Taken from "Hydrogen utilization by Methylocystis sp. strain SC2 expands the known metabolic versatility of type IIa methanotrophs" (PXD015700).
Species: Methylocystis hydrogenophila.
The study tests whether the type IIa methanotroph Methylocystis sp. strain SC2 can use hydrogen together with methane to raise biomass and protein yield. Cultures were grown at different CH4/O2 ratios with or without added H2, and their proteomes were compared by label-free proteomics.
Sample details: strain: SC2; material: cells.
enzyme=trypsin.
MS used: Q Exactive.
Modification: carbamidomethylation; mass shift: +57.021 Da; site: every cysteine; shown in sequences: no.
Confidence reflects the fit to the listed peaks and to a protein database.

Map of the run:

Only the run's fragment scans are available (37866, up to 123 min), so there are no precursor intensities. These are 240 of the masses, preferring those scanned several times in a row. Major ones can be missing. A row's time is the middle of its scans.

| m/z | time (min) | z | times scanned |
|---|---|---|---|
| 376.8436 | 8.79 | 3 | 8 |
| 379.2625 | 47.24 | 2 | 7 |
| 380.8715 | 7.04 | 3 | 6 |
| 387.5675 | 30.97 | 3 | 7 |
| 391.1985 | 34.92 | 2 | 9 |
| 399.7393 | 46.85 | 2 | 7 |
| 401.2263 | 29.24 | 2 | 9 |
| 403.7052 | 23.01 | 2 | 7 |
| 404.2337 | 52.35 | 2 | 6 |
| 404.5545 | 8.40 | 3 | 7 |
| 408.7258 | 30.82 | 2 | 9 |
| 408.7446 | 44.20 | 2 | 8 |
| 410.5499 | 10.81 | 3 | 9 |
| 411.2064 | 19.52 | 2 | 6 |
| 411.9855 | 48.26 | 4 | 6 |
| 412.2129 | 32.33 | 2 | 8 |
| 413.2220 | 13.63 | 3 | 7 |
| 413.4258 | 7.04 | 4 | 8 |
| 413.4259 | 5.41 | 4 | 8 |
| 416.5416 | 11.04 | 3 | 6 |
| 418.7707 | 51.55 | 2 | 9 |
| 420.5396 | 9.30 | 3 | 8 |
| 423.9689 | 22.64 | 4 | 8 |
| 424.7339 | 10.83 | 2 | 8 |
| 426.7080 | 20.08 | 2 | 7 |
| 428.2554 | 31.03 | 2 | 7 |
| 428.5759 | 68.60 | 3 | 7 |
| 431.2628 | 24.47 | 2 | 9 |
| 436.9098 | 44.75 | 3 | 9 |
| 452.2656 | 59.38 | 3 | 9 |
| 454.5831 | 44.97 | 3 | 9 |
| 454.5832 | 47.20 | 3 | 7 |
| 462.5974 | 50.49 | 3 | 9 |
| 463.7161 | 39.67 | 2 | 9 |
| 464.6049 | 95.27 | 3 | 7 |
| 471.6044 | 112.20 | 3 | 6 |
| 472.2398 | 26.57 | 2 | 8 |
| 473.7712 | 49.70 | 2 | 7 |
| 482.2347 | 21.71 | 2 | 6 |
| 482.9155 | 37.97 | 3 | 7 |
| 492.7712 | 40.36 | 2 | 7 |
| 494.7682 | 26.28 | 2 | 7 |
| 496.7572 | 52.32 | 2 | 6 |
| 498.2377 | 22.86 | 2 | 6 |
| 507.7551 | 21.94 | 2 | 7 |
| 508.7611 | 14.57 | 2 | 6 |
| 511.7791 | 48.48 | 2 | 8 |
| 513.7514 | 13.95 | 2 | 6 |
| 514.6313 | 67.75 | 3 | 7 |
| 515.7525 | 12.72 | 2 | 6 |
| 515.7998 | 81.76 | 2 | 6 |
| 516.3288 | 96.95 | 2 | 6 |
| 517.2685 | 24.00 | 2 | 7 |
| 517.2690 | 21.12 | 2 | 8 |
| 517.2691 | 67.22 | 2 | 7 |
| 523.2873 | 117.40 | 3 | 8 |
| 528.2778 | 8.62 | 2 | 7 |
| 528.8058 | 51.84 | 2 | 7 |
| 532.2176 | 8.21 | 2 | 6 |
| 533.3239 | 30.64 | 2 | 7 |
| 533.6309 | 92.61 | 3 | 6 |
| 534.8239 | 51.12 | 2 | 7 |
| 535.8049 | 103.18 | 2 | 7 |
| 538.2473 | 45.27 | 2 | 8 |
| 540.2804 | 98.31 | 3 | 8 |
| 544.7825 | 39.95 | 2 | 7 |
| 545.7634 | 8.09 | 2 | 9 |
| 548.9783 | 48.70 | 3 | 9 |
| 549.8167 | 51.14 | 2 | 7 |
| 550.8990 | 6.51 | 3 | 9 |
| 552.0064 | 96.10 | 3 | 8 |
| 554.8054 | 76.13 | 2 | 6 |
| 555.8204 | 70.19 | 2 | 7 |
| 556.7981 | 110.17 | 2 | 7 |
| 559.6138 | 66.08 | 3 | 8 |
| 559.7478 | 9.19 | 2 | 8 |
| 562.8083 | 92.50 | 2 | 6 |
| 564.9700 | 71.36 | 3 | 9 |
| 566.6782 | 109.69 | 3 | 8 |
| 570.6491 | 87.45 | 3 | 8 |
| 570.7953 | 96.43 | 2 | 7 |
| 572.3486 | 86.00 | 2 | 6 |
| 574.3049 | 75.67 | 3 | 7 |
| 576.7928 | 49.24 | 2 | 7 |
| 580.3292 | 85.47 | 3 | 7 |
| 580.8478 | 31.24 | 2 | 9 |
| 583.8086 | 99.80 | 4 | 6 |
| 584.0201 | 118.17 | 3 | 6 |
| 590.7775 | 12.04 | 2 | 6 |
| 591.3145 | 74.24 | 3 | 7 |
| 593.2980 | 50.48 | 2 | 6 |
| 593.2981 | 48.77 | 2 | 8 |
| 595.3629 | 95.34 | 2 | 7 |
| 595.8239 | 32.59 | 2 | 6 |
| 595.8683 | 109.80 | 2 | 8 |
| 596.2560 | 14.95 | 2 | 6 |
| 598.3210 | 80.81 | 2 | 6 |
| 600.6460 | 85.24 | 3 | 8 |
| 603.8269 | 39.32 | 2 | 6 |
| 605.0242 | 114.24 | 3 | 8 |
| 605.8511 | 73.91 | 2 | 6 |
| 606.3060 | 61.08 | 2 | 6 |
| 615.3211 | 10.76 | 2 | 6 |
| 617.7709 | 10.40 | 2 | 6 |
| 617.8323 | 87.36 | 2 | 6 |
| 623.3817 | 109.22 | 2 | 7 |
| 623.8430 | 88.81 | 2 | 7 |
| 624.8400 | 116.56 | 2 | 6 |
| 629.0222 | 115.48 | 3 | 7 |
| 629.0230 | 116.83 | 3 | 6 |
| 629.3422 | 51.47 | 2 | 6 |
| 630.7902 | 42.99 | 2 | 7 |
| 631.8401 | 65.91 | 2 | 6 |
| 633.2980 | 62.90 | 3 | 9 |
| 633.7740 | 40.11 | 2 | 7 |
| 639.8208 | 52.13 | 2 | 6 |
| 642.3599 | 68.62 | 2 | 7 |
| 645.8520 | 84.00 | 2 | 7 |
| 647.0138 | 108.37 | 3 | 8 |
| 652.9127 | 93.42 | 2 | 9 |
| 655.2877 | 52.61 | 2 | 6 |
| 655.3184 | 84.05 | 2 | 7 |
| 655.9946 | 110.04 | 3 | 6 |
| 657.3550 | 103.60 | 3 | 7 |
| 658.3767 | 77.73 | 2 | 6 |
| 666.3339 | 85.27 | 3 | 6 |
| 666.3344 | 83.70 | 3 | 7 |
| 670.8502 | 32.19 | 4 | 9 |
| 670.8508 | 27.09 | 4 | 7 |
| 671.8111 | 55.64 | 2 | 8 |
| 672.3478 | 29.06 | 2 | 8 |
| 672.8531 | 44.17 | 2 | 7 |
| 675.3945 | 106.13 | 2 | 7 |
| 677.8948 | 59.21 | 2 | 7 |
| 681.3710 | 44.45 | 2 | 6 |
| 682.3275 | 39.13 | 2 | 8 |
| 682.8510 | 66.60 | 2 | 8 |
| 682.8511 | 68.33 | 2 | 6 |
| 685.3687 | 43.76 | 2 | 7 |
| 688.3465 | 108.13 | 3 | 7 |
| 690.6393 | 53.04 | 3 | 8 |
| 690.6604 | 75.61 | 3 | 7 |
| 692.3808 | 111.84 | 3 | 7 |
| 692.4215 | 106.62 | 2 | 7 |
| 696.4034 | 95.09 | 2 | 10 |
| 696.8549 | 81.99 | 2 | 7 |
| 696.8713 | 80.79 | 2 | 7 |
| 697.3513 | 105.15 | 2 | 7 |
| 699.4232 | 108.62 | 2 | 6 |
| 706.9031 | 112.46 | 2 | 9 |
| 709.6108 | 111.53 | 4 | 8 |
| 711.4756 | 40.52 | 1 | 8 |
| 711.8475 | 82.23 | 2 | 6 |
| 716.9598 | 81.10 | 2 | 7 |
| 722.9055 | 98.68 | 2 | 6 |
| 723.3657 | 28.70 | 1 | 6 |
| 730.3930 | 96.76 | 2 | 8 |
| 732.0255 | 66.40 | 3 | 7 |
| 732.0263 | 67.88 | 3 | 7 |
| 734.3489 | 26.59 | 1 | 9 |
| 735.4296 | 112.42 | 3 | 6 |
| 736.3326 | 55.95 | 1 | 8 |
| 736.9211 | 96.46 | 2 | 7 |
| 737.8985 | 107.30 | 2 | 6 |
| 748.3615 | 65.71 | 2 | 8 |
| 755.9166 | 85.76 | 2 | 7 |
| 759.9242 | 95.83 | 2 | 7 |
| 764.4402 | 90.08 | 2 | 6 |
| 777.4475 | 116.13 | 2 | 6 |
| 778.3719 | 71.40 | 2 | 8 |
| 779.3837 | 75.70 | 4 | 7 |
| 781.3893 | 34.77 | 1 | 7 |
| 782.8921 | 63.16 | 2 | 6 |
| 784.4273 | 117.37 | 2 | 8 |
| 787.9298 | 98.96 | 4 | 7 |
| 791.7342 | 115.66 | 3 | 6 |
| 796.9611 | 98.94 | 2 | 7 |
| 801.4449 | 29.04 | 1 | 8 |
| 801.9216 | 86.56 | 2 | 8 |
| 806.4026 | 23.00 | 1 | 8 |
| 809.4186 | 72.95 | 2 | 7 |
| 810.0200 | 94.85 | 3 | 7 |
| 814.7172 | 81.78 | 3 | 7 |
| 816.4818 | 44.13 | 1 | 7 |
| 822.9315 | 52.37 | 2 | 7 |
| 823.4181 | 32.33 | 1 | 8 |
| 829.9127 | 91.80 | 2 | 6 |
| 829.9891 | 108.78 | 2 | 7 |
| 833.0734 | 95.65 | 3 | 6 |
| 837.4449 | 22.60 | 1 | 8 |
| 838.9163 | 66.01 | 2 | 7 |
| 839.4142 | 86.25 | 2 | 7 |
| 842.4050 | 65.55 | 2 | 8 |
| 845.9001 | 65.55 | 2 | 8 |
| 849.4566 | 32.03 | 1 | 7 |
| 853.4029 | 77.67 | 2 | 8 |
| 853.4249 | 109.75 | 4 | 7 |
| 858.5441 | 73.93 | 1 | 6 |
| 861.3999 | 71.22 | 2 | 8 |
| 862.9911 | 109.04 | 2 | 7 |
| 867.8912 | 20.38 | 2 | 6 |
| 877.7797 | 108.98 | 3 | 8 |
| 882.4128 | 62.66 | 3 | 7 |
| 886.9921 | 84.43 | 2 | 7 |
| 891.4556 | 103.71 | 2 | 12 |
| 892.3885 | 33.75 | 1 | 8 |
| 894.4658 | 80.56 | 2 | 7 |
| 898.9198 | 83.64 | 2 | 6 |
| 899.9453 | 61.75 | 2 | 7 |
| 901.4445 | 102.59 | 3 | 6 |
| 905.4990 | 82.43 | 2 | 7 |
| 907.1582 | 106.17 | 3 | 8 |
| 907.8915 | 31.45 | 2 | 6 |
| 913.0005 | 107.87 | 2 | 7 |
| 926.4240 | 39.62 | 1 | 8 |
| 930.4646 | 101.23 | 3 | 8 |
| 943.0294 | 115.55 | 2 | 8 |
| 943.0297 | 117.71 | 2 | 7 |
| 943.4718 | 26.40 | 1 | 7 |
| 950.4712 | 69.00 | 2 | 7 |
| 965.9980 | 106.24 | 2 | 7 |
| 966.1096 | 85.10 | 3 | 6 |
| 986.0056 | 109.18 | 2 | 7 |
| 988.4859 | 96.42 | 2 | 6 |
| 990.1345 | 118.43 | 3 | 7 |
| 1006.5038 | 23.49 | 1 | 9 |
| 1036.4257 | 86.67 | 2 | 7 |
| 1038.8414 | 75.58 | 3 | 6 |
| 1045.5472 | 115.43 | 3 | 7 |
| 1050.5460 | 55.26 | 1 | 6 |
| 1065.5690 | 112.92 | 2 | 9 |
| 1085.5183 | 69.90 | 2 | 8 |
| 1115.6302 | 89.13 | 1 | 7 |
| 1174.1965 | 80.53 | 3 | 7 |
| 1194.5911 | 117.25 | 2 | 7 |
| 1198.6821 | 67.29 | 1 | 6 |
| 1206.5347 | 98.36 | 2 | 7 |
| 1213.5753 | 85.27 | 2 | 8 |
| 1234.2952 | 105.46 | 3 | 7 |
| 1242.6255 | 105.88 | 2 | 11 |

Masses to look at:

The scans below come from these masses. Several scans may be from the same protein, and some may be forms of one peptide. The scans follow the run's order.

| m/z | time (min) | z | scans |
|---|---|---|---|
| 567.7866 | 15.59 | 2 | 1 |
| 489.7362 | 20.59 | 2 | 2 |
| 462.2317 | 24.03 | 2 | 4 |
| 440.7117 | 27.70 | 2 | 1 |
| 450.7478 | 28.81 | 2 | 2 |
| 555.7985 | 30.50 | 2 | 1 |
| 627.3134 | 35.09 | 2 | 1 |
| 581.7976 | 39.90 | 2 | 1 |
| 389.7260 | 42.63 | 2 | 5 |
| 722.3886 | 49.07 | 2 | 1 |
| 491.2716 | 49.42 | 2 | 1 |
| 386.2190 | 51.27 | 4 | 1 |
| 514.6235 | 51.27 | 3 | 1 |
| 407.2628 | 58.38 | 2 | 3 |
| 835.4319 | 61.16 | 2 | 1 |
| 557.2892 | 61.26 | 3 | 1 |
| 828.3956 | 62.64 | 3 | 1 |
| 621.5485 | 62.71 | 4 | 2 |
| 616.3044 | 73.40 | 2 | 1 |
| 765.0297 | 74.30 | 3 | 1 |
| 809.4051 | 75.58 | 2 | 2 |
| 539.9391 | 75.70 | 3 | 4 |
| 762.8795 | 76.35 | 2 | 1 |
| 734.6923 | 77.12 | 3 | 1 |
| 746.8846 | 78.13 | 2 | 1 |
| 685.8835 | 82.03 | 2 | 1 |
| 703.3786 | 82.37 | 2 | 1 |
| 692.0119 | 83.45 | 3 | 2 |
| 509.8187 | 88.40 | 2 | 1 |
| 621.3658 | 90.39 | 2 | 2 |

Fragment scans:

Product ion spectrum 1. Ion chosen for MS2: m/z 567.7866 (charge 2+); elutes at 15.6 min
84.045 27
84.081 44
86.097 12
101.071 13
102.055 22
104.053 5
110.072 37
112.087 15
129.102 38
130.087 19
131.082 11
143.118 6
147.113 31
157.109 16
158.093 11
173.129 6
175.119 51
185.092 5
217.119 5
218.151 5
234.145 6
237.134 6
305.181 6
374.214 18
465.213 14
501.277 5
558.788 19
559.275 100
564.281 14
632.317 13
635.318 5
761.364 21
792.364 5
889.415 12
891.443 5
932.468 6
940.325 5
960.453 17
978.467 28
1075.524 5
Ranking:
* RSVSAMEQAR (99%)
From: Rhodanese-like domain-containing protein (EHO51_00325, A0A3G8M092, Methylocystis rosea)
Labelled peaks: p-NH3++ at 559.275; y1 at 175.119; y9 at 978.467; imm(E-H2O) at 84.045; imm(E) at 102.055; b7 at 761.364; p-H2O++ at 558.788; y3 at 374.214; b9 at 960.453; y1-H2O at 157.109; imm(R-NH3) at 112.087; b6 at 632.317; imm(Q) at 101.071; b8 at 889.415; y1-NH3 at 158.093; y7 at 792.364; imm(M) at 104.053; b5 at 501.277; y8 at 891.443

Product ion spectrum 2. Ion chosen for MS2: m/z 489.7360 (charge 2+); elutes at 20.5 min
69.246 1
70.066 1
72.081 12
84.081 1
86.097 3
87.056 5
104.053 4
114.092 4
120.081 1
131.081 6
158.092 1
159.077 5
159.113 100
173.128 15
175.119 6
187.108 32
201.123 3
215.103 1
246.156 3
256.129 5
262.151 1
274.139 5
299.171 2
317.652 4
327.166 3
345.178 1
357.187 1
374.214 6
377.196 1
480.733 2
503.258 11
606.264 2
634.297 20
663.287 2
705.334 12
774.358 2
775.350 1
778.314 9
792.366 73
Compared with scan 1, the neutral mass is about 156.10 Da lighter. The peaks in common include scan 1's y1, y3 and y7. Shifted by that mass: scan 1's b5 to 345.178 (b4 here).
Ranking:
* SVSAMEQAR (99%)
From: Rhodanese-like domain-containing protein (EHO51_00325, A0A3G8M092, Methylocystis rosea)
Labelled peaks: a2 at 159.113; y7 at 792.366; b2 at 187.108; y5 at 634.297; y6 at 705.334; imm(V) at 72.081; y4 at 503.258; int SA-CO at 131.081; y1 at 175.119; y3 at 374.214; b3-H2O at 256.129; b3 at 274.139; int SA at 159.077; imm(M) at 104.053; y5++ at 317.652; b4-H2O at 327.166; y2 at 246.156; p-H2O++ at 480.733; y7-H2O at 774.358; b4 at 345.178; y1-NH3 at 158.092; y3-NH3 at 357.187

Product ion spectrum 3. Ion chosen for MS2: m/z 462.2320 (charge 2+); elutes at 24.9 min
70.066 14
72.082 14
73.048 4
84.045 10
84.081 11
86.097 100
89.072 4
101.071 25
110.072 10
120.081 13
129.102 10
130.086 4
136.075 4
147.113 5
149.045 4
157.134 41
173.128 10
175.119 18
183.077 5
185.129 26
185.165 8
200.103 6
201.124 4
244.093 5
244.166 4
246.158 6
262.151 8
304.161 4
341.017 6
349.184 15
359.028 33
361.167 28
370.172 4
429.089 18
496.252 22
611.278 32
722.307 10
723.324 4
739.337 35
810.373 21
Ranking:
* LAQDFSSR (99%)
From: DNA topoisomerase 4 subunit A (parC, A0ABX6EJZ8, Methylocystis rosea)
Labelled peaks: imm(L/I) at 86.097; a2 at 157.134; y6 at 739.337; y5 at 611.278; y6-H2O++ at 361.167; b2 at 185.129; imm(Q) at 101.071; y4 at 496.252; y7 at 810.373; y1 at 175.119; y3 at 349.184; imm(F) at 120.081; y6-NH3 at 722.307; imm(Q-NH3) at 84.045; y2 at 262.151; int AQ at 200.103; int QD at 244.093; y6++ at 370.172

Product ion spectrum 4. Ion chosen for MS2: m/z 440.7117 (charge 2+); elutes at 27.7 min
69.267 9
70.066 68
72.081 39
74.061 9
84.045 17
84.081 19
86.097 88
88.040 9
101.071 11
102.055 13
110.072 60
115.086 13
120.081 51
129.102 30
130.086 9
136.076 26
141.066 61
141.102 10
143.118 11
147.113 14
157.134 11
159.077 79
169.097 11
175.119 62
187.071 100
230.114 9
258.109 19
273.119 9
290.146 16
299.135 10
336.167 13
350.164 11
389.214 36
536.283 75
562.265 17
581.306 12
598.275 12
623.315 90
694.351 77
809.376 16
Ranking:
* ADASFVDR (99%)
From: NTE family protein rssA (F7D13_02365, A0ABX6EEU4, Methylocystis rosea)
Labelled peaks: b2 at 187.071; y5 at 623.315; a2 at 159.077; y6 at 694.351; y4 at 536.283; y1 at 175.119; imm(F) at 120.081; imm(V) at 72.081; y3 at 389.214; b3 at 258.109; y2 at 290.146; y7 at 809.376; y2-NH3 at 273.119; imm(D) at 88.040; a3 at 230.114

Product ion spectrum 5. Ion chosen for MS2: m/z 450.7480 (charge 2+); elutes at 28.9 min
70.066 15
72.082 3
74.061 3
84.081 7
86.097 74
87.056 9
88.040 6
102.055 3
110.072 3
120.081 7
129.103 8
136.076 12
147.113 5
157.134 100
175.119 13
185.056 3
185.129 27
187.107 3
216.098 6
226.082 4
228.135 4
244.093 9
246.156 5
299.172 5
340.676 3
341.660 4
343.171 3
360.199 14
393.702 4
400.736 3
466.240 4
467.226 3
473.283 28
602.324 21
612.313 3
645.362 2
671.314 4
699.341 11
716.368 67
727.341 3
Ranking:
* ALNELNAR (99%)
From: Glutamate synthase large subunit (gltB, A0ABX6ELV5, Methylocystis rosea)
Labelled peaks: a2 at 157.134; imm(L/I) at 86.097; y6 at 716.368; y4 at 473.283; b2 at 185.129; y5 at 602.324; y3 at 360.199; y1 at 175.119; y6-NH3 at 699.341; imm(N) at 87.056; int NE at 244.093; int NE-CO at 216.098; y2 at 246.156; b3 at 299.172; int LN at 228.135; int NE-H2O at 226.082; imm(E) at 102.055; y3-NH3 at 343.171

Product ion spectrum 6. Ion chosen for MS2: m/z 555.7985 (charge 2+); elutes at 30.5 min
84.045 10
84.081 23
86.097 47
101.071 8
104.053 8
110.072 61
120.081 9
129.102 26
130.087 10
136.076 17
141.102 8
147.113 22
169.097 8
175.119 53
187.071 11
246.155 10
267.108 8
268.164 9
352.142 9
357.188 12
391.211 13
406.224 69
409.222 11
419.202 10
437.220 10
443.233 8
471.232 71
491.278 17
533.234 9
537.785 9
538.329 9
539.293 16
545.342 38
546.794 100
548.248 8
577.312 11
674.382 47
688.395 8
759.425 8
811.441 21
Ranking:
* EGLHESIVAR (99%)
From: CCA tRNA nucleotidyltransferase (EHO51_06710, A0A3G8M408, Methylocystis rosea)
Labelled peaks: p-H2O++ at 546.794; y7++ at 406.224; imm(H) at 110.072; y1 at 175.119; y6 at 674.382; imm(L/I) at 86.097; y5 at 545.342; y7 at 811.441; y9++ at 491.278; b2 at 187.071; b4-H2O at 419.202; imm(E-H2O) at 84.045; y2 at 246.155; int HE at 267.108; b5-H2O at 548.248

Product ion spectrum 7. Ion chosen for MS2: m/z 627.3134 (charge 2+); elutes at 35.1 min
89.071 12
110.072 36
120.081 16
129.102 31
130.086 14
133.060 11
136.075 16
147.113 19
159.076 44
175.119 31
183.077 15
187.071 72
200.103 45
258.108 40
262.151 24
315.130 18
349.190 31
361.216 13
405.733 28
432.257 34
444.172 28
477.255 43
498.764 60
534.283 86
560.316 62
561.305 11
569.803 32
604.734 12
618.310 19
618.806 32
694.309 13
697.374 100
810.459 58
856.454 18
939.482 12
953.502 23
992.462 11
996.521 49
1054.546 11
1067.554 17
Ranking:
* DAAGELHQAVSR (99%)
From: Bifunctional adenosylcobalamin biosynthesis protein (cobU, A0ABX6EH64, Methylocystis rosea)
Labelled peaks: y6 at 697.374; y10++ at 534.283; b2 at 187.071; y5 at 560.316; y9++ at 498.764; y7 at 810.459; y9 at 996.521; int QA at 200.103; a2 at 159.076; b3 at 258.108; imm(H) at 110.072; y4 at 432.257; y11++ at 569.803; p-NH3++ at 618.806; y6++ at 349.190; y1 at 175.119; y7++ at 405.733; b5 at 444.172; y2 at 262.151; p-H2O++ at 618.310; b4 at 315.130; y10 at 1067.554; b7 at 694.309; y3 at 361.216

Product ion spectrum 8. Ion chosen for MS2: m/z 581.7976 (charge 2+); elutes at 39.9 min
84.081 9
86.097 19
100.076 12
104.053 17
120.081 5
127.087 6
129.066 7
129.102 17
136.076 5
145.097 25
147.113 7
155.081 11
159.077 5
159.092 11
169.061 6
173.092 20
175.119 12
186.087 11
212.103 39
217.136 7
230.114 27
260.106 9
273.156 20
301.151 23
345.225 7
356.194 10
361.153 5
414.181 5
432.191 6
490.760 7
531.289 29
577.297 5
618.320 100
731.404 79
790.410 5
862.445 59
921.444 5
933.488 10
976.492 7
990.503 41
Ranking:
* ATGAMLSGEVAR (99%)
From: Glutamate synthase large subunit (gltB, A0ABX6ELV5, Methylocystis rosea)
Labelled peaks: y6 at 618.320; y7 at 731.404; y8 at 862.445; y10 at 990.503; b3-H2O at 212.103; y5 at 531.289; b3 at 230.114; a2 at 145.097; b4 at 301.151; b2 at 173.092; a4 at 273.156; imm(L/I) at 86.097; imm(M) at 104.053; y1 at 175.119; b2-H2O at 155.081; y9 at 933.488; int GAM at 260.106; y3 at 345.225; int GA at 129.066; b5 at 432.191; int TGAM at 361.153; int TG at 159.077; b5-H2O at 414.181

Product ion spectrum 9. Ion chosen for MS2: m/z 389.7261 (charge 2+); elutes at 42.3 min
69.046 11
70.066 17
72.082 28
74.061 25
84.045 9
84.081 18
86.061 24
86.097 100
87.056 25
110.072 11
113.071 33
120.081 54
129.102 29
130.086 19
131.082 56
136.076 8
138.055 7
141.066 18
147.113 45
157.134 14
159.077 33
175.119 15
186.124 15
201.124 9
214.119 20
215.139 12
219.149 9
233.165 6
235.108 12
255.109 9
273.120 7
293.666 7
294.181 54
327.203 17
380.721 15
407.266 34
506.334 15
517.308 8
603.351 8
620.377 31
Ranking:
* GTNVLFK (99%)
From: Large ribosomal subunit protein bL35 (rpmI, A0A9W6GSS5, Methylocystis echinoides)
Labelled peaks: imm(L/I) at 86.097; a2 at 131.082; y2 at 294.181; imm(F) at 120.081; y1 at 147.113; y3 at 407.266; b2 at 159.077; y5 at 620.377; y1-H2O at 129.102; imm(V) at 72.082; imm(N) at 87.056; imm(T) at 74.061; int NV at 214.119; y1-NH3 at 130.086; imm(K-NH3) at 84.081; b2-H2O at 141.066; int NVL at 327.203; p-H2O++ at 380.721; y4 at 506.334; int NV-CO at 186.124; b3-H2O at 255.109; y5-NH3 at 603.351; b3 at 273.120

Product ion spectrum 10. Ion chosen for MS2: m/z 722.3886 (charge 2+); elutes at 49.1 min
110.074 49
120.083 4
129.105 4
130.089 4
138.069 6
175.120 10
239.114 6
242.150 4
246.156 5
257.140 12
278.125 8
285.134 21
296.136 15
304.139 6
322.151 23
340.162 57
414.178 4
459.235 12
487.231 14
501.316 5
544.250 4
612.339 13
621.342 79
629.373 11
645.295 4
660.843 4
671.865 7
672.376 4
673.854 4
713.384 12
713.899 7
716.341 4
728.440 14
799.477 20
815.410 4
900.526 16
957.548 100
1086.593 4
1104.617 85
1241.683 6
Ranking:
* TTHFGTAVQAAIAR (99%)
From: Methyltransferase domain-containing protein (EHO51_11045, A0A3G8M7Z7, Methylocystis rosea)
Labelled peaks: y10 at 957.548; y11 at 1104.617; y12++ at 621.342; b3 at 340.162; imm(H) at 110.074; b3-H2O at 322.151; int HF at 285.134; y8 at 799.477; y9 at 900.526; b4 at 487.231; y7 at 728.440; int HF-CO at 257.140; a4 at 459.235; p-H2O++ at 713.384; y6 at 629.373; y1 at 175.120; y13++ at 671.865; int TH at 239.114; y12 at 1241.683; y5 at 501.316; y2 at 246.156; b5 at 544.250; b7 at 716.341; b6 at 645.295; b8 at 815.410; imm(F) at 120.083

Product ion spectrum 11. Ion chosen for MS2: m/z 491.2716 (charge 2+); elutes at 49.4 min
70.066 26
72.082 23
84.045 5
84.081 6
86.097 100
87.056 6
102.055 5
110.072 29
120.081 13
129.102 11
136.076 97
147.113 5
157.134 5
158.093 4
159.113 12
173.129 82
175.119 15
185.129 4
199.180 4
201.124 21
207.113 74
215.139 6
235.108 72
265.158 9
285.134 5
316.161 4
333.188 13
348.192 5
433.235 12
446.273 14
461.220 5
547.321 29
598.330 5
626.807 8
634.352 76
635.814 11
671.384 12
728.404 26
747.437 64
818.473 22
Ranking:
* YALSTITGR (99%)
From: DNA topoisomerase 4 subunit A (parC, A0ABX6EJZ8, Methylocystis rosea)
Labelled peaks: imm(L/I) at 86.097; imm(Y) at 136.076; int LS-CO at 173.129; y6 at 634.352; a2 at 207.113; b2 at 235.108; y7 at 747.437; y5 at 547.321; y8 at 818.473; int LS at 201.124; y1 at 175.119; y4 at 446.273; y3 at 333.188; y5-H2O++ at 265.158; int TI at 215.139; int AL-CO at 157.134; b3 at 348.192; y3-NH3 at 316.161; y1-NH3 at 158.093; int AL at 185.129

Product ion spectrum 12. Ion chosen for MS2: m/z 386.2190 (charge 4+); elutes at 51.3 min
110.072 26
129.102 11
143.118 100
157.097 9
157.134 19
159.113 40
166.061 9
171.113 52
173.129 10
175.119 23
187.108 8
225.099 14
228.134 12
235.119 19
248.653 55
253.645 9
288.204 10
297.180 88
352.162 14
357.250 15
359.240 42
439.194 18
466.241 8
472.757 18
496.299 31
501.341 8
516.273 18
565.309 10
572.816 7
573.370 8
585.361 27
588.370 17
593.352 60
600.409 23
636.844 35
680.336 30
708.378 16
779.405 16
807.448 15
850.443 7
Ranking:
* VAVGALSHVDPHALR (99%)
From: Hydrogenase maturation factor HypA (hypA, A0A3G8M8W2, Methylocystis rosea)
Labelled peaks: a2 at 143.118; y5++ at 297.180; y5 at 593.352; y4++ at 248.653; b2 at 171.113; y3 at 359.240; y12++ at 636.844; y4 at 496.299; imm(H) at 110.072; y1 at 175.119; int PH at 235.119; int SHVD at 439.194; y8++ at 472.757; y9++ at 516.273; y6 at 708.378; y7 at 807.448; int HVD at 352.162; int SH at 225.099; int AVG at 228.134; int VG-CO at 129.102; y2 at 288.204; int VG at 157.097; y10++ at 572.816

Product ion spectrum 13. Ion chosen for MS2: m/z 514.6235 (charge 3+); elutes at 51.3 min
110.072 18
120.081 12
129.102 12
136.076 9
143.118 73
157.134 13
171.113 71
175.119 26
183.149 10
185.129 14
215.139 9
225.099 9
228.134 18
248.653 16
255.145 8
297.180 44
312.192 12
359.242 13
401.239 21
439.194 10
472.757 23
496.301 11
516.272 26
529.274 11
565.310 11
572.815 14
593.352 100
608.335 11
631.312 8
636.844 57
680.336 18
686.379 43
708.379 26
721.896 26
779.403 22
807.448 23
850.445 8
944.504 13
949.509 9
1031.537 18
The same neutral mass as scan 12, at another charge and at about the same time. Recurring here: that scan's y5, y5++, y6, y7, y8++, y9++, y10++ and y12++.
Ranking:
* VAVGALSHVDPHALR (99%)
From: Hydrogenase maturation factor HypA (hypA, A0A3G8M8W2, Methylocystis rosea)
Labelled peaks: y5 at 593.352; a2 at 143.118; b2 at 171.113; y12++ at 636.844; y5++ at 297.180; y13++ at 686.379; y6 at 708.379; y14++ at 721.896; y1 at 175.119; y9++ at 516.272; y7 at 807.448; y8++ at 472.757; imm(H) at 110.072; y9 at 1031.537; int AVG at 228.134; y4++ at 248.653; int AL at 185.129; y10++ at 572.815; y8 at 944.504; int AL-CO at 157.134; y3 at 359.242; y11++ at 608.335; y4 at 496.301; int SHVD at 439.194; int SH at 225.099; b10 at 949.509

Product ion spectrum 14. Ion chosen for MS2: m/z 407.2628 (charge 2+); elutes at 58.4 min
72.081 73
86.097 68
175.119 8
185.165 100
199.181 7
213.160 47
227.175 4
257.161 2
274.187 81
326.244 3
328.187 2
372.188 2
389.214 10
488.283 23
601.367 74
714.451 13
Ranking:
* VLLVDVR (99%)
From: Rhodanese-like domain-containing protein (EHO51_00325, A0A3G8M092, Methylocystis rosea)
Labelled peaks: a2 at 185.165; y2 at 274.187; y5 at 601.367; imm(V) at 72.081; imm(L/I) at 86.097; b2 at 213.160; y4 at 488.283; y6 at 714.451; y3 at 389.214; y1 at 175.119; int LL-CO at 199.181; int LL at 227.175; b3 at 326.244; int LVD at 328.187; y3-NH3 at 372.188; y2-NH3 at 257.161

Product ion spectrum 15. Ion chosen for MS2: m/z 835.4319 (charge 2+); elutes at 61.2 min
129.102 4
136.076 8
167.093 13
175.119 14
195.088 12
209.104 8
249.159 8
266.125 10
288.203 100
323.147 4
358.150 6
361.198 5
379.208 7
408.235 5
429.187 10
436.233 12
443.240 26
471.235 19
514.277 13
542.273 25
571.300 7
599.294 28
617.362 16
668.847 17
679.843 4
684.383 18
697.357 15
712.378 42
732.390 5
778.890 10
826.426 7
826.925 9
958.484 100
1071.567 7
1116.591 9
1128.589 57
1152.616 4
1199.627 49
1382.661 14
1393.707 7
Ranking:
* IYGHAGLPEDTIDIR (99%)
From: Glutamate synthase large subunit (gltB, A0ABX6ELV5, Methylocystis rosea)
Labelled peaks: y2 at 288.203; y8 at 958.484; y10 at 1128.589; y11 at 1199.627; b7 at 712.378; b6 at 599.294; a4 at 443.240; b5 at 542.273; b4 at 471.235; a7 at 684.383; y12++ at 668.847; y5 at 617.362; y13++ at 697.357; y1 at 175.119; b13 at 1382.661; int GH-CO at 167.093; a5 at 514.277; int GH at 195.088; y14++ at 778.890; int YGHA at 429.187; int GHA at 266.125; p-NH3++ at 826.925; int HA at 209.104; imm(Y) at 136.076; a2 at 249.159; y9 at 1071.567; p-H2O++ at 826.426; a6 at 571.300; y13 at 1393.707; int HAGL at 379.208; int YGH at 358.150; y6 at 732.390; int GHAG at 323.147

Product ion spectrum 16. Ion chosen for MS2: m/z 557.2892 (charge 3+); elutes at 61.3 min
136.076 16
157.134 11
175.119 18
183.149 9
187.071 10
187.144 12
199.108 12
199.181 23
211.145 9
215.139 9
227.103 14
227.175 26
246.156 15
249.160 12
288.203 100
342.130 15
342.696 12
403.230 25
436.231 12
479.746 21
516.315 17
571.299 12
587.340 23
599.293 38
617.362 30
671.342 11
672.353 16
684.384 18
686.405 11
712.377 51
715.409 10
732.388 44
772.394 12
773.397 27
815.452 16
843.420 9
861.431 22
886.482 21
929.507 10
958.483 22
The same neutral mass as scan 15, in a different charge state and at about the same time. The peaks in common include scan 15's b6, b7, y1, y2, y5, y6 and y8.
Ranking:
* IYGHAGLPEDTIDIR (99%)
From: Glutamate synthase large subunit (gltB, A0ABX6ELV5, Methylocystis rosea)
Labelled peaks: y2 at 288.203; b7 at 712.377; y6 at 732.388; b6 at 599.293; y5 at 617.362; y3 at 403.230; y7 at 861.431; y8 at 958.483; y8++ at 479.746; a7 at 684.384; y1 at 175.119; y4 at 516.315; imm(Y) at 136.076; int PED at 342.130; int PE at 227.103; int PE-CO at 199.108; a6 at 571.299; int TI-CO at 187.144; a2 at 249.160; y7-H2O at 843.420; int LP-CO at 183.149; int LP at 211.145; int TI at 215.139

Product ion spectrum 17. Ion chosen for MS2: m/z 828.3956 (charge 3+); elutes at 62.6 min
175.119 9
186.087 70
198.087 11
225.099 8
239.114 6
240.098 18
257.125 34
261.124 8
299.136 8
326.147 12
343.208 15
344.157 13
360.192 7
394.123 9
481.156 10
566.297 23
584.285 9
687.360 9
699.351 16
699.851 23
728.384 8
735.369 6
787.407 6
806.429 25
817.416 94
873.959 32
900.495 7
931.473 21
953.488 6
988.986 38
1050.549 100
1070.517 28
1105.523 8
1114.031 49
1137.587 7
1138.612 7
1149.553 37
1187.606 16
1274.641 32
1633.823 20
Ranking:
* NAASYDDLPYVSHPFPQTHPAR (99%)
From: Methyltransferase domain-containing protein (EHO51_11045, A0A3G8M7Z7, Methylocystis rosea)
Labelled peaks: y9 at 1050.549; y14++ at 817.416; b2 at 186.087; y19++ at 1114.031; y17++ at 988.986; y20++ at 1149.553; b3 at 257.125; y11 at 1274.641; y15++ at 873.959; y18++ at 1070.517; y7 at 806.429; y16++ at 931.473; y14 at 1633.823; b3-NH3 at 240.098; y10 at 1187.606; y3 at 343.208; b4 at 344.157; b4-H2O at 326.147; int SYDD at 481.156; int PYVSH at 584.285; y1 at 175.119; y12++ at 687.360; int YDD at 394.123; y19-NH3++ at 1105.523; int PY at 261.124; int SH at 225.099; int PYV at 360.192; b3-H2O at 239.114; y8 at 953.488

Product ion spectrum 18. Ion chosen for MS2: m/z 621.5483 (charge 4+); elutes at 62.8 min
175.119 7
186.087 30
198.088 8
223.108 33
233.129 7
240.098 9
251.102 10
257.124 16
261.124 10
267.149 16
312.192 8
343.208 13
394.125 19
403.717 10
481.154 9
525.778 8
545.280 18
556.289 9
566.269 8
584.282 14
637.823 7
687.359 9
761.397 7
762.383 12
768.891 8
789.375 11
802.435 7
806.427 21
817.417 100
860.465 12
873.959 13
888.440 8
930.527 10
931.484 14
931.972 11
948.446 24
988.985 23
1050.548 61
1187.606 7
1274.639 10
Same neutral mass as scan 17, at another charge and at about the same time. The peaks in common include scan 17's y7, y9, y10, y11, y12++, y14++, y15++ and y17++.
Ranking:
* NAASYDDLPYVSHPFPQTHPAR (99%)
From: Methyltransferase domain-containing protein (EHO51_11045, A0A3G8M7Z7, Methylocystis rosea)
Labelled peaks: y14++ at 817.417; y9 at 1050.548; int SY-CO at 223.108; b2 at 186.087; y17++ at 988.985; y7 at 806.427; int YDD at 394.125; y14+++ at 545.280; b3 at 257.124; int PYVSH at 584.282; y15++ at 873.959; y3 at 343.208; int PY at 261.124; int SY at 251.102; y11 at 1274.639; y7++ at 403.717; b3-NH3 at 240.098; y12++ at 687.359; int SYDD at 481.154; y13++ at 768.891; y9++ at 525.778; int PY-CO at 233.129; y11++ at 637.823; y10 at 1187.606; y1 at 175.119
Apparently also in the isolation window: HPIVGEGAVIVDVSPSER, 3+, precursor 621.00. Ions: b8 at 761.397; y7 at 789.375; b9 at 860.465; y8 at 888.440

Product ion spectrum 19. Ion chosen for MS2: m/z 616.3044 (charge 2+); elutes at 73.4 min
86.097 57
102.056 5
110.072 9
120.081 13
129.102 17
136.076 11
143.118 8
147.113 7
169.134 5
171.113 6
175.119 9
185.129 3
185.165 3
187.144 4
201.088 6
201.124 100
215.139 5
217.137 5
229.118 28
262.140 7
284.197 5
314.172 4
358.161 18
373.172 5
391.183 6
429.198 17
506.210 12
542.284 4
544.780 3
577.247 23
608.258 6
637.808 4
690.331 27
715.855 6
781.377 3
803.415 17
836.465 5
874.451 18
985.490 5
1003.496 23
Ranking:
* DIEALLADEDK (99%)
From: a variant or close relative of DNA topoisomerase 4 subunit A (parC, A0ABX6EJZ8, Methylocystis rosea)
Labelled peaks: a2 at 201.124; imm(L/I) at 86.097; b2 at 229.118; y6 at 690.331; y9 at 1003.496; y5 at 577.247; y8 at 874.451; b3 at 358.161; b4 at 429.198; y7 at 803.415; y1-H2O at 129.102; y4 at 506.210; y2 at 262.140; y1 at 147.113; y3 at 391.183; int EA at 201.088; imm(E) at 102.056; y3-H2O at 373.172; y9-H2O at 985.490; int IEA at 314.172; b5 at 542.284; int AL at 185.129

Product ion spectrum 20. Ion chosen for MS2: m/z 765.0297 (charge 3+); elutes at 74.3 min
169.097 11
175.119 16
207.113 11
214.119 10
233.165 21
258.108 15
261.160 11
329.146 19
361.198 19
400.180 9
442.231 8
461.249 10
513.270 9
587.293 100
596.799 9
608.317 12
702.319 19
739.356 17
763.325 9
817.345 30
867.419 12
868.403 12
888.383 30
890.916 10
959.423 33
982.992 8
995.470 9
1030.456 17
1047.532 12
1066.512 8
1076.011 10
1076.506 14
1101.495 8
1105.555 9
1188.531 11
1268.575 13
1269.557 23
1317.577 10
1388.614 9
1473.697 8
Ranking: not identified

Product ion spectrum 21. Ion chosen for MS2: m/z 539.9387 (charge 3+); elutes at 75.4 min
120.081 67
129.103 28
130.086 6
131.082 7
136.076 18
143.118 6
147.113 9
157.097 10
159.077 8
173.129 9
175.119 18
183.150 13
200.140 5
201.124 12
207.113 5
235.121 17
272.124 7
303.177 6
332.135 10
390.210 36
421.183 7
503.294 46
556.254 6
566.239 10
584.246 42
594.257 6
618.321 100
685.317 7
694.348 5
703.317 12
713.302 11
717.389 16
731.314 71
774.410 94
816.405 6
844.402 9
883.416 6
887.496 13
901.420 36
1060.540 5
Ranking:
* HPDAYFLGVDLSQR (99%)
From: Methyltransferase domain-containing protein (EHO51_11045, A0A3G8M7Z7, Methylocystis rosea)
Labelled peaks: y5 at 618.321; y7 at 774.410; b6 at 731.314; imm(F) at 120.081; y4 at 503.294; b5 at 584.246; y3 at 390.210; b8 at 901.420; int GV-CO at 129.103; y1 at 175.119; imm(Y) at 136.076; b2 at 235.121; y6 at 717.389; y8 at 887.496; a6 at 703.317; int LS at 201.124; b6-H2O at 713.302; b5-H2O at 566.239; b3-H2O at 332.135; int GV at 157.097; b7 at 844.402; int LS-CO at 173.129; b4 at 421.183; int GVD at 272.124; a7 at 816.405; y2 at 303.177; a5 at 556.254; b8-H2O at 883.416; int PDAYF at 594.257

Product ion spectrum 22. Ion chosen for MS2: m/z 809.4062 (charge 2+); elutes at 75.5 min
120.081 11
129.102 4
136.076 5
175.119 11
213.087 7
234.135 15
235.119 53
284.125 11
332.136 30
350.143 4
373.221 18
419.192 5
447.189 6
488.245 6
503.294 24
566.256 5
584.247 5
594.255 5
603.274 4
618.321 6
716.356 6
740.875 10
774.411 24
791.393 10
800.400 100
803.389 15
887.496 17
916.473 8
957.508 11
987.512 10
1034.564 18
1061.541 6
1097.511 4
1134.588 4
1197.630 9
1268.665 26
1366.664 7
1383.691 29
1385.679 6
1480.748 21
The same neutral mass as scan 21, at another charge and at about the same time. Recurring here: scan 21's b2, b5, y1, y4, y5, y7 and y8.
Ranking:
* HPDAYFLGVDLSQR (99%)
From: Methyltransferase domain-containing protein (EHO51_11045, A0A3G8M7Z7, Methylocystis rosea)
Labelled peaks: p-H2O++ at 800.400; b2 at 235.119; b3-H2O at 332.136; y12 at 1383.691; y11 at 1268.665; y4 at 503.294; y7 at 774.411; y13 at 1480.748; y9 at 1034.564; y8 at 887.496; imm(F) at 120.081; int PDA at 284.125; y1 at 175.119; y13++ at 740.875; y10 at 1197.630; int PD at 213.087; y12-NH3 at 1366.664; int PDAY at 447.189; y5 at 618.321; imm(Y) at 136.076; int PDAYF at 594.255; b5 at 584.247; b3 at 350.143; b10-H2O at 1097.511

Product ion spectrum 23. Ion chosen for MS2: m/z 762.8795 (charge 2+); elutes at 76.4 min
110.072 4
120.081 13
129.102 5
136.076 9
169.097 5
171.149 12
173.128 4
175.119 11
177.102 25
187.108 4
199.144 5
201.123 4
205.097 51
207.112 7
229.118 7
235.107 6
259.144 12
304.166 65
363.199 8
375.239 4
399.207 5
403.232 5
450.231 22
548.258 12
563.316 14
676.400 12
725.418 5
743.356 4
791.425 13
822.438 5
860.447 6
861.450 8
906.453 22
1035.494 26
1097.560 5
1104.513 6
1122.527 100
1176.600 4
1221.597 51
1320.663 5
Ranking:
* GFVVSEDDLLSSTR (99%)
From: DNA topoisomerase 4 subunit A (parC, A0ABX6EJZ8, Methylocystis rosea)
Labelled peaks: y10 at 1122.527; b3 at 304.166; y11 at 1221.597; b2 at 205.097; y9 at 1035.494; a2 at 177.102; y4 at 450.231; y8 at 906.453; y5 at 563.316; imm(F) at 120.081; y7 at 791.425; int VV-CO at 171.149; y6 at 676.400; y1 at 175.119; y3 at 363.199; int DL at 229.118; y10-H2O at 1104.513; y12 at 1320.663; int VV at 199.144; int VS-H2O at 169.097; b4 at 403.232; int LS at 201.123; a4 at 375.239; int LS-CO at 173.128; int VS at 187.108

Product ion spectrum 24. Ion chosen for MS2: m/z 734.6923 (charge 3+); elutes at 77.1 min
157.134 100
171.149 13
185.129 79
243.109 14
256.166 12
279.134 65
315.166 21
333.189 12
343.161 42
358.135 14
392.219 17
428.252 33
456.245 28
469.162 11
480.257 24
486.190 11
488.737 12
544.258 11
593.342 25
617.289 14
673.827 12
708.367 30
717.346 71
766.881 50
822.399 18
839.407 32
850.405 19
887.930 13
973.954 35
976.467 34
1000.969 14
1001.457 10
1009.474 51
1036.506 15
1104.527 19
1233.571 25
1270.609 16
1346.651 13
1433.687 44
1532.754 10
Ranking:
* ALAGDNQVSLEQHMDIFTGR (99%)
From: Methyltransferase domain-containing protein (EHO51_11045, A0A3G8M7Z7, Methylocystis rosea)
Labelled peaks: a2 at 157.134; b2 at 185.129; y12++ at 717.346; y18++ at 1009.474; y13++ at 766.881; y12 at 1433.687; y17++ at 973.954; y8 at 976.467; int QVSL at 428.252; y7 at 839.407; y6 at 708.367; y5 at 593.342; y10 at 1233.571; y4 at 480.257; int QVS at 315.166; y9 at 1104.527; y14-NH3++ at 822.399; y18-NH3++ at 1000.969; int DNQ at 358.135; int NQ at 243.109; y10++ at 617.289; y15++ at 887.930; y11 at 1346.651; y3 at 333.189; y11++ at 673.827; y8++ at 488.737; b3 at 256.166; y9-NH3++ at 544.258; y13 at 1532.754

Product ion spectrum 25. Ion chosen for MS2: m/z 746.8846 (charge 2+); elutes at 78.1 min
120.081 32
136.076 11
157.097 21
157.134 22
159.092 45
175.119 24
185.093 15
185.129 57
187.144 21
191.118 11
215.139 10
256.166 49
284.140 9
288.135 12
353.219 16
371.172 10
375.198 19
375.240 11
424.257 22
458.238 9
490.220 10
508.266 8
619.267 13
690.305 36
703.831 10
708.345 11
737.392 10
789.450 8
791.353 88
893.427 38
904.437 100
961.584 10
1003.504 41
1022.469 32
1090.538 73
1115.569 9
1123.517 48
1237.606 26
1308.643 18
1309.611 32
Ranking:
* LAAFSVLTAEDAER (99%)
From: CCA tRNA nucleotidyltransferase (EHO51_06710, A0A3G8M408, Methylocystis rosea)
Labelled peaks: y8 at 904.437; y7 at 791.353; y10 at 1090.538; b2 at 185.129; b3 at 256.166; y9 at 1003.504; y6 at 690.305; imm(F) at 120.081; y11 at 1237.606; y1 at 175.119; a2 at 157.134; int LT-CO at 187.144; y3 at 375.198; y12 at 1308.643; y5 at 619.267; int LT at 215.139

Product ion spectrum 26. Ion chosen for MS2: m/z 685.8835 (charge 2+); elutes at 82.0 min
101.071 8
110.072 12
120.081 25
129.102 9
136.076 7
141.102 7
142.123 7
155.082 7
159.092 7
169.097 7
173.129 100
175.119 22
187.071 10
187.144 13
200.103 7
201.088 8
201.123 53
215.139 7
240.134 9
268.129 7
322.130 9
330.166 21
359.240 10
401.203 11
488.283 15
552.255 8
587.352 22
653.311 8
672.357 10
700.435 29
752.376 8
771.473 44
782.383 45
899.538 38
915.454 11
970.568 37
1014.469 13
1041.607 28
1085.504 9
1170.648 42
Ranking: no reliable match

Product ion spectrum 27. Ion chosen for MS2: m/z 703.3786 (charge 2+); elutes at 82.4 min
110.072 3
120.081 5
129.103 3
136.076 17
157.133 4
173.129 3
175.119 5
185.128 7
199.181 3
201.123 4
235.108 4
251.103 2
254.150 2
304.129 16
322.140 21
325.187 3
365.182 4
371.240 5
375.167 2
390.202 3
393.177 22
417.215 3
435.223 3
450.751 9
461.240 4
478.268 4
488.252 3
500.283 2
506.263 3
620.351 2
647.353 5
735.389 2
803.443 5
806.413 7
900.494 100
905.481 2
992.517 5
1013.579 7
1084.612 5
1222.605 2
Ranking:
* ASYALPGVFEPVR (99%)
From: NTE family protein rssA (F7D13_02365, A0ABX6EEU4, Methylocystis rosea)
Labelled peaks: y8 at 900.494; b4 at 393.177; b3 at 322.140; imm(Y) at 136.076; b3-H2O at 304.129; y8++ at 450.751; int AL at 185.128; y9 at 1013.579; y3 at 371.240; imm(F) at 120.081; y1 at 175.119; y7 at 803.443; y5 at 647.353; y10 at 1084.612; a4 at 365.182; int YA at 235.108; int AL-CO at 157.133; a5 at 478.268; b5 at 506.263; int SYAL at 435.223; b5-H2O at 488.252; b4-H2O at 375.167; int PGV at 254.150; y4 at 500.283; int SY at 251.103

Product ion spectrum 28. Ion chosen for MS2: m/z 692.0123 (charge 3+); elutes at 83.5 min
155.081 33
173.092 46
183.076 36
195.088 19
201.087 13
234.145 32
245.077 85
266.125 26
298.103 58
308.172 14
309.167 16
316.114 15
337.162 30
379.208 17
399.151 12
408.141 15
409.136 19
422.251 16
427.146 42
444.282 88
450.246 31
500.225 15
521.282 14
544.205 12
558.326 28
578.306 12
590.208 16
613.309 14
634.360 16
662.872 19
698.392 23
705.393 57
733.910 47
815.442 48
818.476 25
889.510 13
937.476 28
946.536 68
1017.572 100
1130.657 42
Ranking:
* EADEYAAGHIAGALFNPLSK (99%)
From: Rhodanese-like domain-containing protein (EHO51_00325, A0A3G8M092, Methylocystis rosea)
Labelled peaks: y10 at 1017.572; y4 at 444.282; int DE at 245.077; y9 at 946.536; b3-H2O at 298.103; y6 at 705.393; y16++ at 815.442; y15++ at 733.910; a2 at 173.092; b4-H2O at 427.146; y11 at 1130.657; b2-H2O at 183.076; y2 at 234.145; int AAGH at 337.162; y5 at 558.326; y18++ at 937.476; int AGH at 266.125; y7 at 818.476; y14++ at 698.392; y13++ at 662.872; int GH at 195.088; int AGHI at 379.208; b5-H2O at 590.208; y12++ at 634.360; int DEY at 408.141; b3 at 316.114; int GHI at 308.172; y8 at 889.510; b2 at 201.087

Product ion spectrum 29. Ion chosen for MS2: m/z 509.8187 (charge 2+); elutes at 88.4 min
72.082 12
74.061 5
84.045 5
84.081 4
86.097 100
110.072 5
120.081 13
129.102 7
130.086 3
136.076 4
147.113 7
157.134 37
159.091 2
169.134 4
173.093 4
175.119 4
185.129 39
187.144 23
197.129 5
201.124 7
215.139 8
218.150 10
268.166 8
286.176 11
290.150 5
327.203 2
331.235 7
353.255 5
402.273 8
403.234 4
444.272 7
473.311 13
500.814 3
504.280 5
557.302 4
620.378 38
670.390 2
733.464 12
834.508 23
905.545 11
Ranking:
* LATLFAALAK (99%)
From: a variant or close relative of CCA tRNA nucleotidyltransferase (EHO51_06710, A0A3G8M408, Methylocystis rosea)
Labelled peaks: imm(L/I) at 86.097; b2 at 185.129; y6 at 620.378; a2 at 157.134; y8 at 834.508; int TL-CO at 187.144; imm(F) at 120.081; y5 at 473.311; y7 at 733.464; b3 at 286.176; y9 at 905.545; y2 at 218.150; b3-H2O at 268.166; y4 at 402.273; int TL at 215.139; y9-H2O++ at 444.272; y1-H2O at 129.102; y1 at 147.113; y2-NH3 at 201.124; y3 at 331.235; imm(T) at 74.061; int FAA at 290.150; int TL-H2O at 197.129; int LFAA at 403.234; int AT at 173.093; imm(K-NH3) at 84.081; y1-NH3 at 130.086; p-H2O++ at 500.814; b7-H2O at 670.390; int AALA at 327.203

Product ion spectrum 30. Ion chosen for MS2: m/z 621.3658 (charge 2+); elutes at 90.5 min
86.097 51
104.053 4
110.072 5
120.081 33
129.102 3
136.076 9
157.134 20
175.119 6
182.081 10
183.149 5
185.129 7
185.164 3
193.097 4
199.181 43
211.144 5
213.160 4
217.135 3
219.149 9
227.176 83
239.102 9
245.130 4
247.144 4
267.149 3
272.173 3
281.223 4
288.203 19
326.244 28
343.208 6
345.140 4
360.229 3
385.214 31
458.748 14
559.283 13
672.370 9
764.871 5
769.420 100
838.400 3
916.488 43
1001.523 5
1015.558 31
Ranking:
* LLVFPLSEAPR (99%)
From: DNA topoisomerase 4 subunit A (parC, A0ABX6EJZ8, Methylocystis rosea)
Labelled peaks: y7 at 769.420; b2 at 227.176; imm(L/I) at 86.097; a2 at 199.181; y8 at 916.488; imm(F) at 120.081; y9 at 1015.558; y7++ at 385.214; b3 at 326.244; y8++ at 458.748; y5 at 559.283; y6 at 672.370; int VF-CO at 219.149; y1 at 175.119; y3 at 343.208; int PL-CO at 183.149; int PL at 211.144; int VF at 247.144; int LV at 213.160; int FP at 245.130; int LV-CO at 185.164; int LVF at 360.229; y2 at 272.173; int FP-CO at 217.135

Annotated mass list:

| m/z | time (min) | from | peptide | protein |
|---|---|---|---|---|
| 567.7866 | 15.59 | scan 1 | RSVSAMEQAR | Rhodanese-like domain-containing protein (A0A3G8M092) |
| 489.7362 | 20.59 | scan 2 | SVSAMEQAR | Rhodanese-like domain-containing protein (A0A3G8M092) |
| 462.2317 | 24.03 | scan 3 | LAQDFSSR | parC |
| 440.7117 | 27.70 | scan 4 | ADASFVDR | NTE family protein rssA (A0ABX6EEU4) |
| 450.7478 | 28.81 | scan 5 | ALNELNAR | gltB |
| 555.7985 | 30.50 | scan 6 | EGLHESIVAR | CCA tRNA nucleotidyltransferase (A0A3G8M408) |
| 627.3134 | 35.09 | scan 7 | DAAGELHQAVSR | cobU |
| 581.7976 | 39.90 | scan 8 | ATGAMLSGEVAR | gltB |
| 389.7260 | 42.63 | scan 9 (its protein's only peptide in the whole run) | GTNVLFK | rpmI (rests on one peptide) |
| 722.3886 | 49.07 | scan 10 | TTHFGTAVQAAIAR | Methyltransferase domain-containing protein (A0A3G8M7Z7) |
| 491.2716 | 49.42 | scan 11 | YALSTITGR | parC |
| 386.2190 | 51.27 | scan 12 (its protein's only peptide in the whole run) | VAVGALSHVDPHALR | hypA (rests on one peptide) |
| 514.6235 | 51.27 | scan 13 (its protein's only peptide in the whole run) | VAVGALSHVDPHALR | hypA (rests on one peptide) |
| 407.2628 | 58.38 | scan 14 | VLLVDVR | Rhodanese-like domain-containing protein (A0A3G8M092) |
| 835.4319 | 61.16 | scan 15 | IYGHAGLPEDTIDIR | gltB |
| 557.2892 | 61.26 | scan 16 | IYGHAGLPEDTIDIR | gltB |
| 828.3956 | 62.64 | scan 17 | NAASYDDLPYVSHPFPQTHPAR | Methyltransferase domain-containing protein (A0A3G8M7Z7) |
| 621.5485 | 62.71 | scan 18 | NAASYDDLPYVSHPFPQTHPAR | Methyltransferase domain-containing protein (A0A3G8M7Z7) |
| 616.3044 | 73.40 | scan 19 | DIEALLADEDK | a variant or close relative of parC |
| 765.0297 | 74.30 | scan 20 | unassigned | - |
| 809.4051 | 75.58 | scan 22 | HPDAYFLGVDLSQR | Methyltransferase domain-containing protein (A0A3G8M7Z7) |
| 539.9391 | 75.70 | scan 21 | HPDAYFLGVDLSQR | Methyltransferase domain-containing protein (A0A3G8M7Z7) |
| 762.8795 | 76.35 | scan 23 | GFVVSEDDLLSSTR | parC |
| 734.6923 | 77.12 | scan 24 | ALAGDNQVSLEQHMDIFTGR | Methyltransferase domain-containing protein (A0A3G8M7Z7) |
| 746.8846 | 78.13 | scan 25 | LAAFSVLTAEDAER | CCA tRNA nucleotidyltransferase (A0A3G8M408) |
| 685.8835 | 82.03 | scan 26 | unassigned | - |
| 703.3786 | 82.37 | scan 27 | ASYALPGVFEPVR | NTE family protein rssA (A0ABX6EEU4) |
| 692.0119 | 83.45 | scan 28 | EADEYAAGHIAGALFNPLSK | Rhodanese-like domain-containing protein (A0A3G8M092) |
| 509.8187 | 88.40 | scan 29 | LATLFAALAK | a variant or close relative of CCA tRNA nucleotidyltransferase (A0A3G8M408) |
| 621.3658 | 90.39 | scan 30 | LLVFPLSEAPR | parC |

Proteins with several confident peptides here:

- Scans 1, 2, 14 and 28: 4 peptides of Rhodanese-like domain-containing protein (EHO51_00325, A0A3G8M092, Methylocystis rosea). These scans cover residues 24-50 and 74-83 of its 112 residues.
- Scans 3, 11, 19, 23 and 30: 5 peptides of DNA topoisomerase 4 subunit A (parC, A0ABX6EJZ8, Methylocystis rosea) or of its close relatives.
- Scans 4 and 27: 2 peptides of NTE family protein rssA (F7D13_02365, A0ABX6EEU4, Methylocystis rosea). These scans cover residues 178-190 and 254-261 of its 351 residues.
- Scans 5, 8, 15 and 16: 3 peptides of Glutamate synthase large subunit (gltB, A0ABX6ELV5, Methylocystis rosea). These scans cover residues 1292-1318 and 1545-1552 of its 1564 residues.
- Scans 6, 25 and 29: 3 peptides of CCA tRNA nucleotidyltransferase (EHO51_06710, A0A3G8M408, Methylocystis rosea) or of its close relatives.
- Scans 10, 17, 18, 21, 22 and 24: 4 peptides of Methyltransferase domain-containing protein (EHO51_11045, A0A3G8M7Z7, Methylocystis rosea). These scans cover residues 2-37, 75-88 and 281-300 of its 530 residues.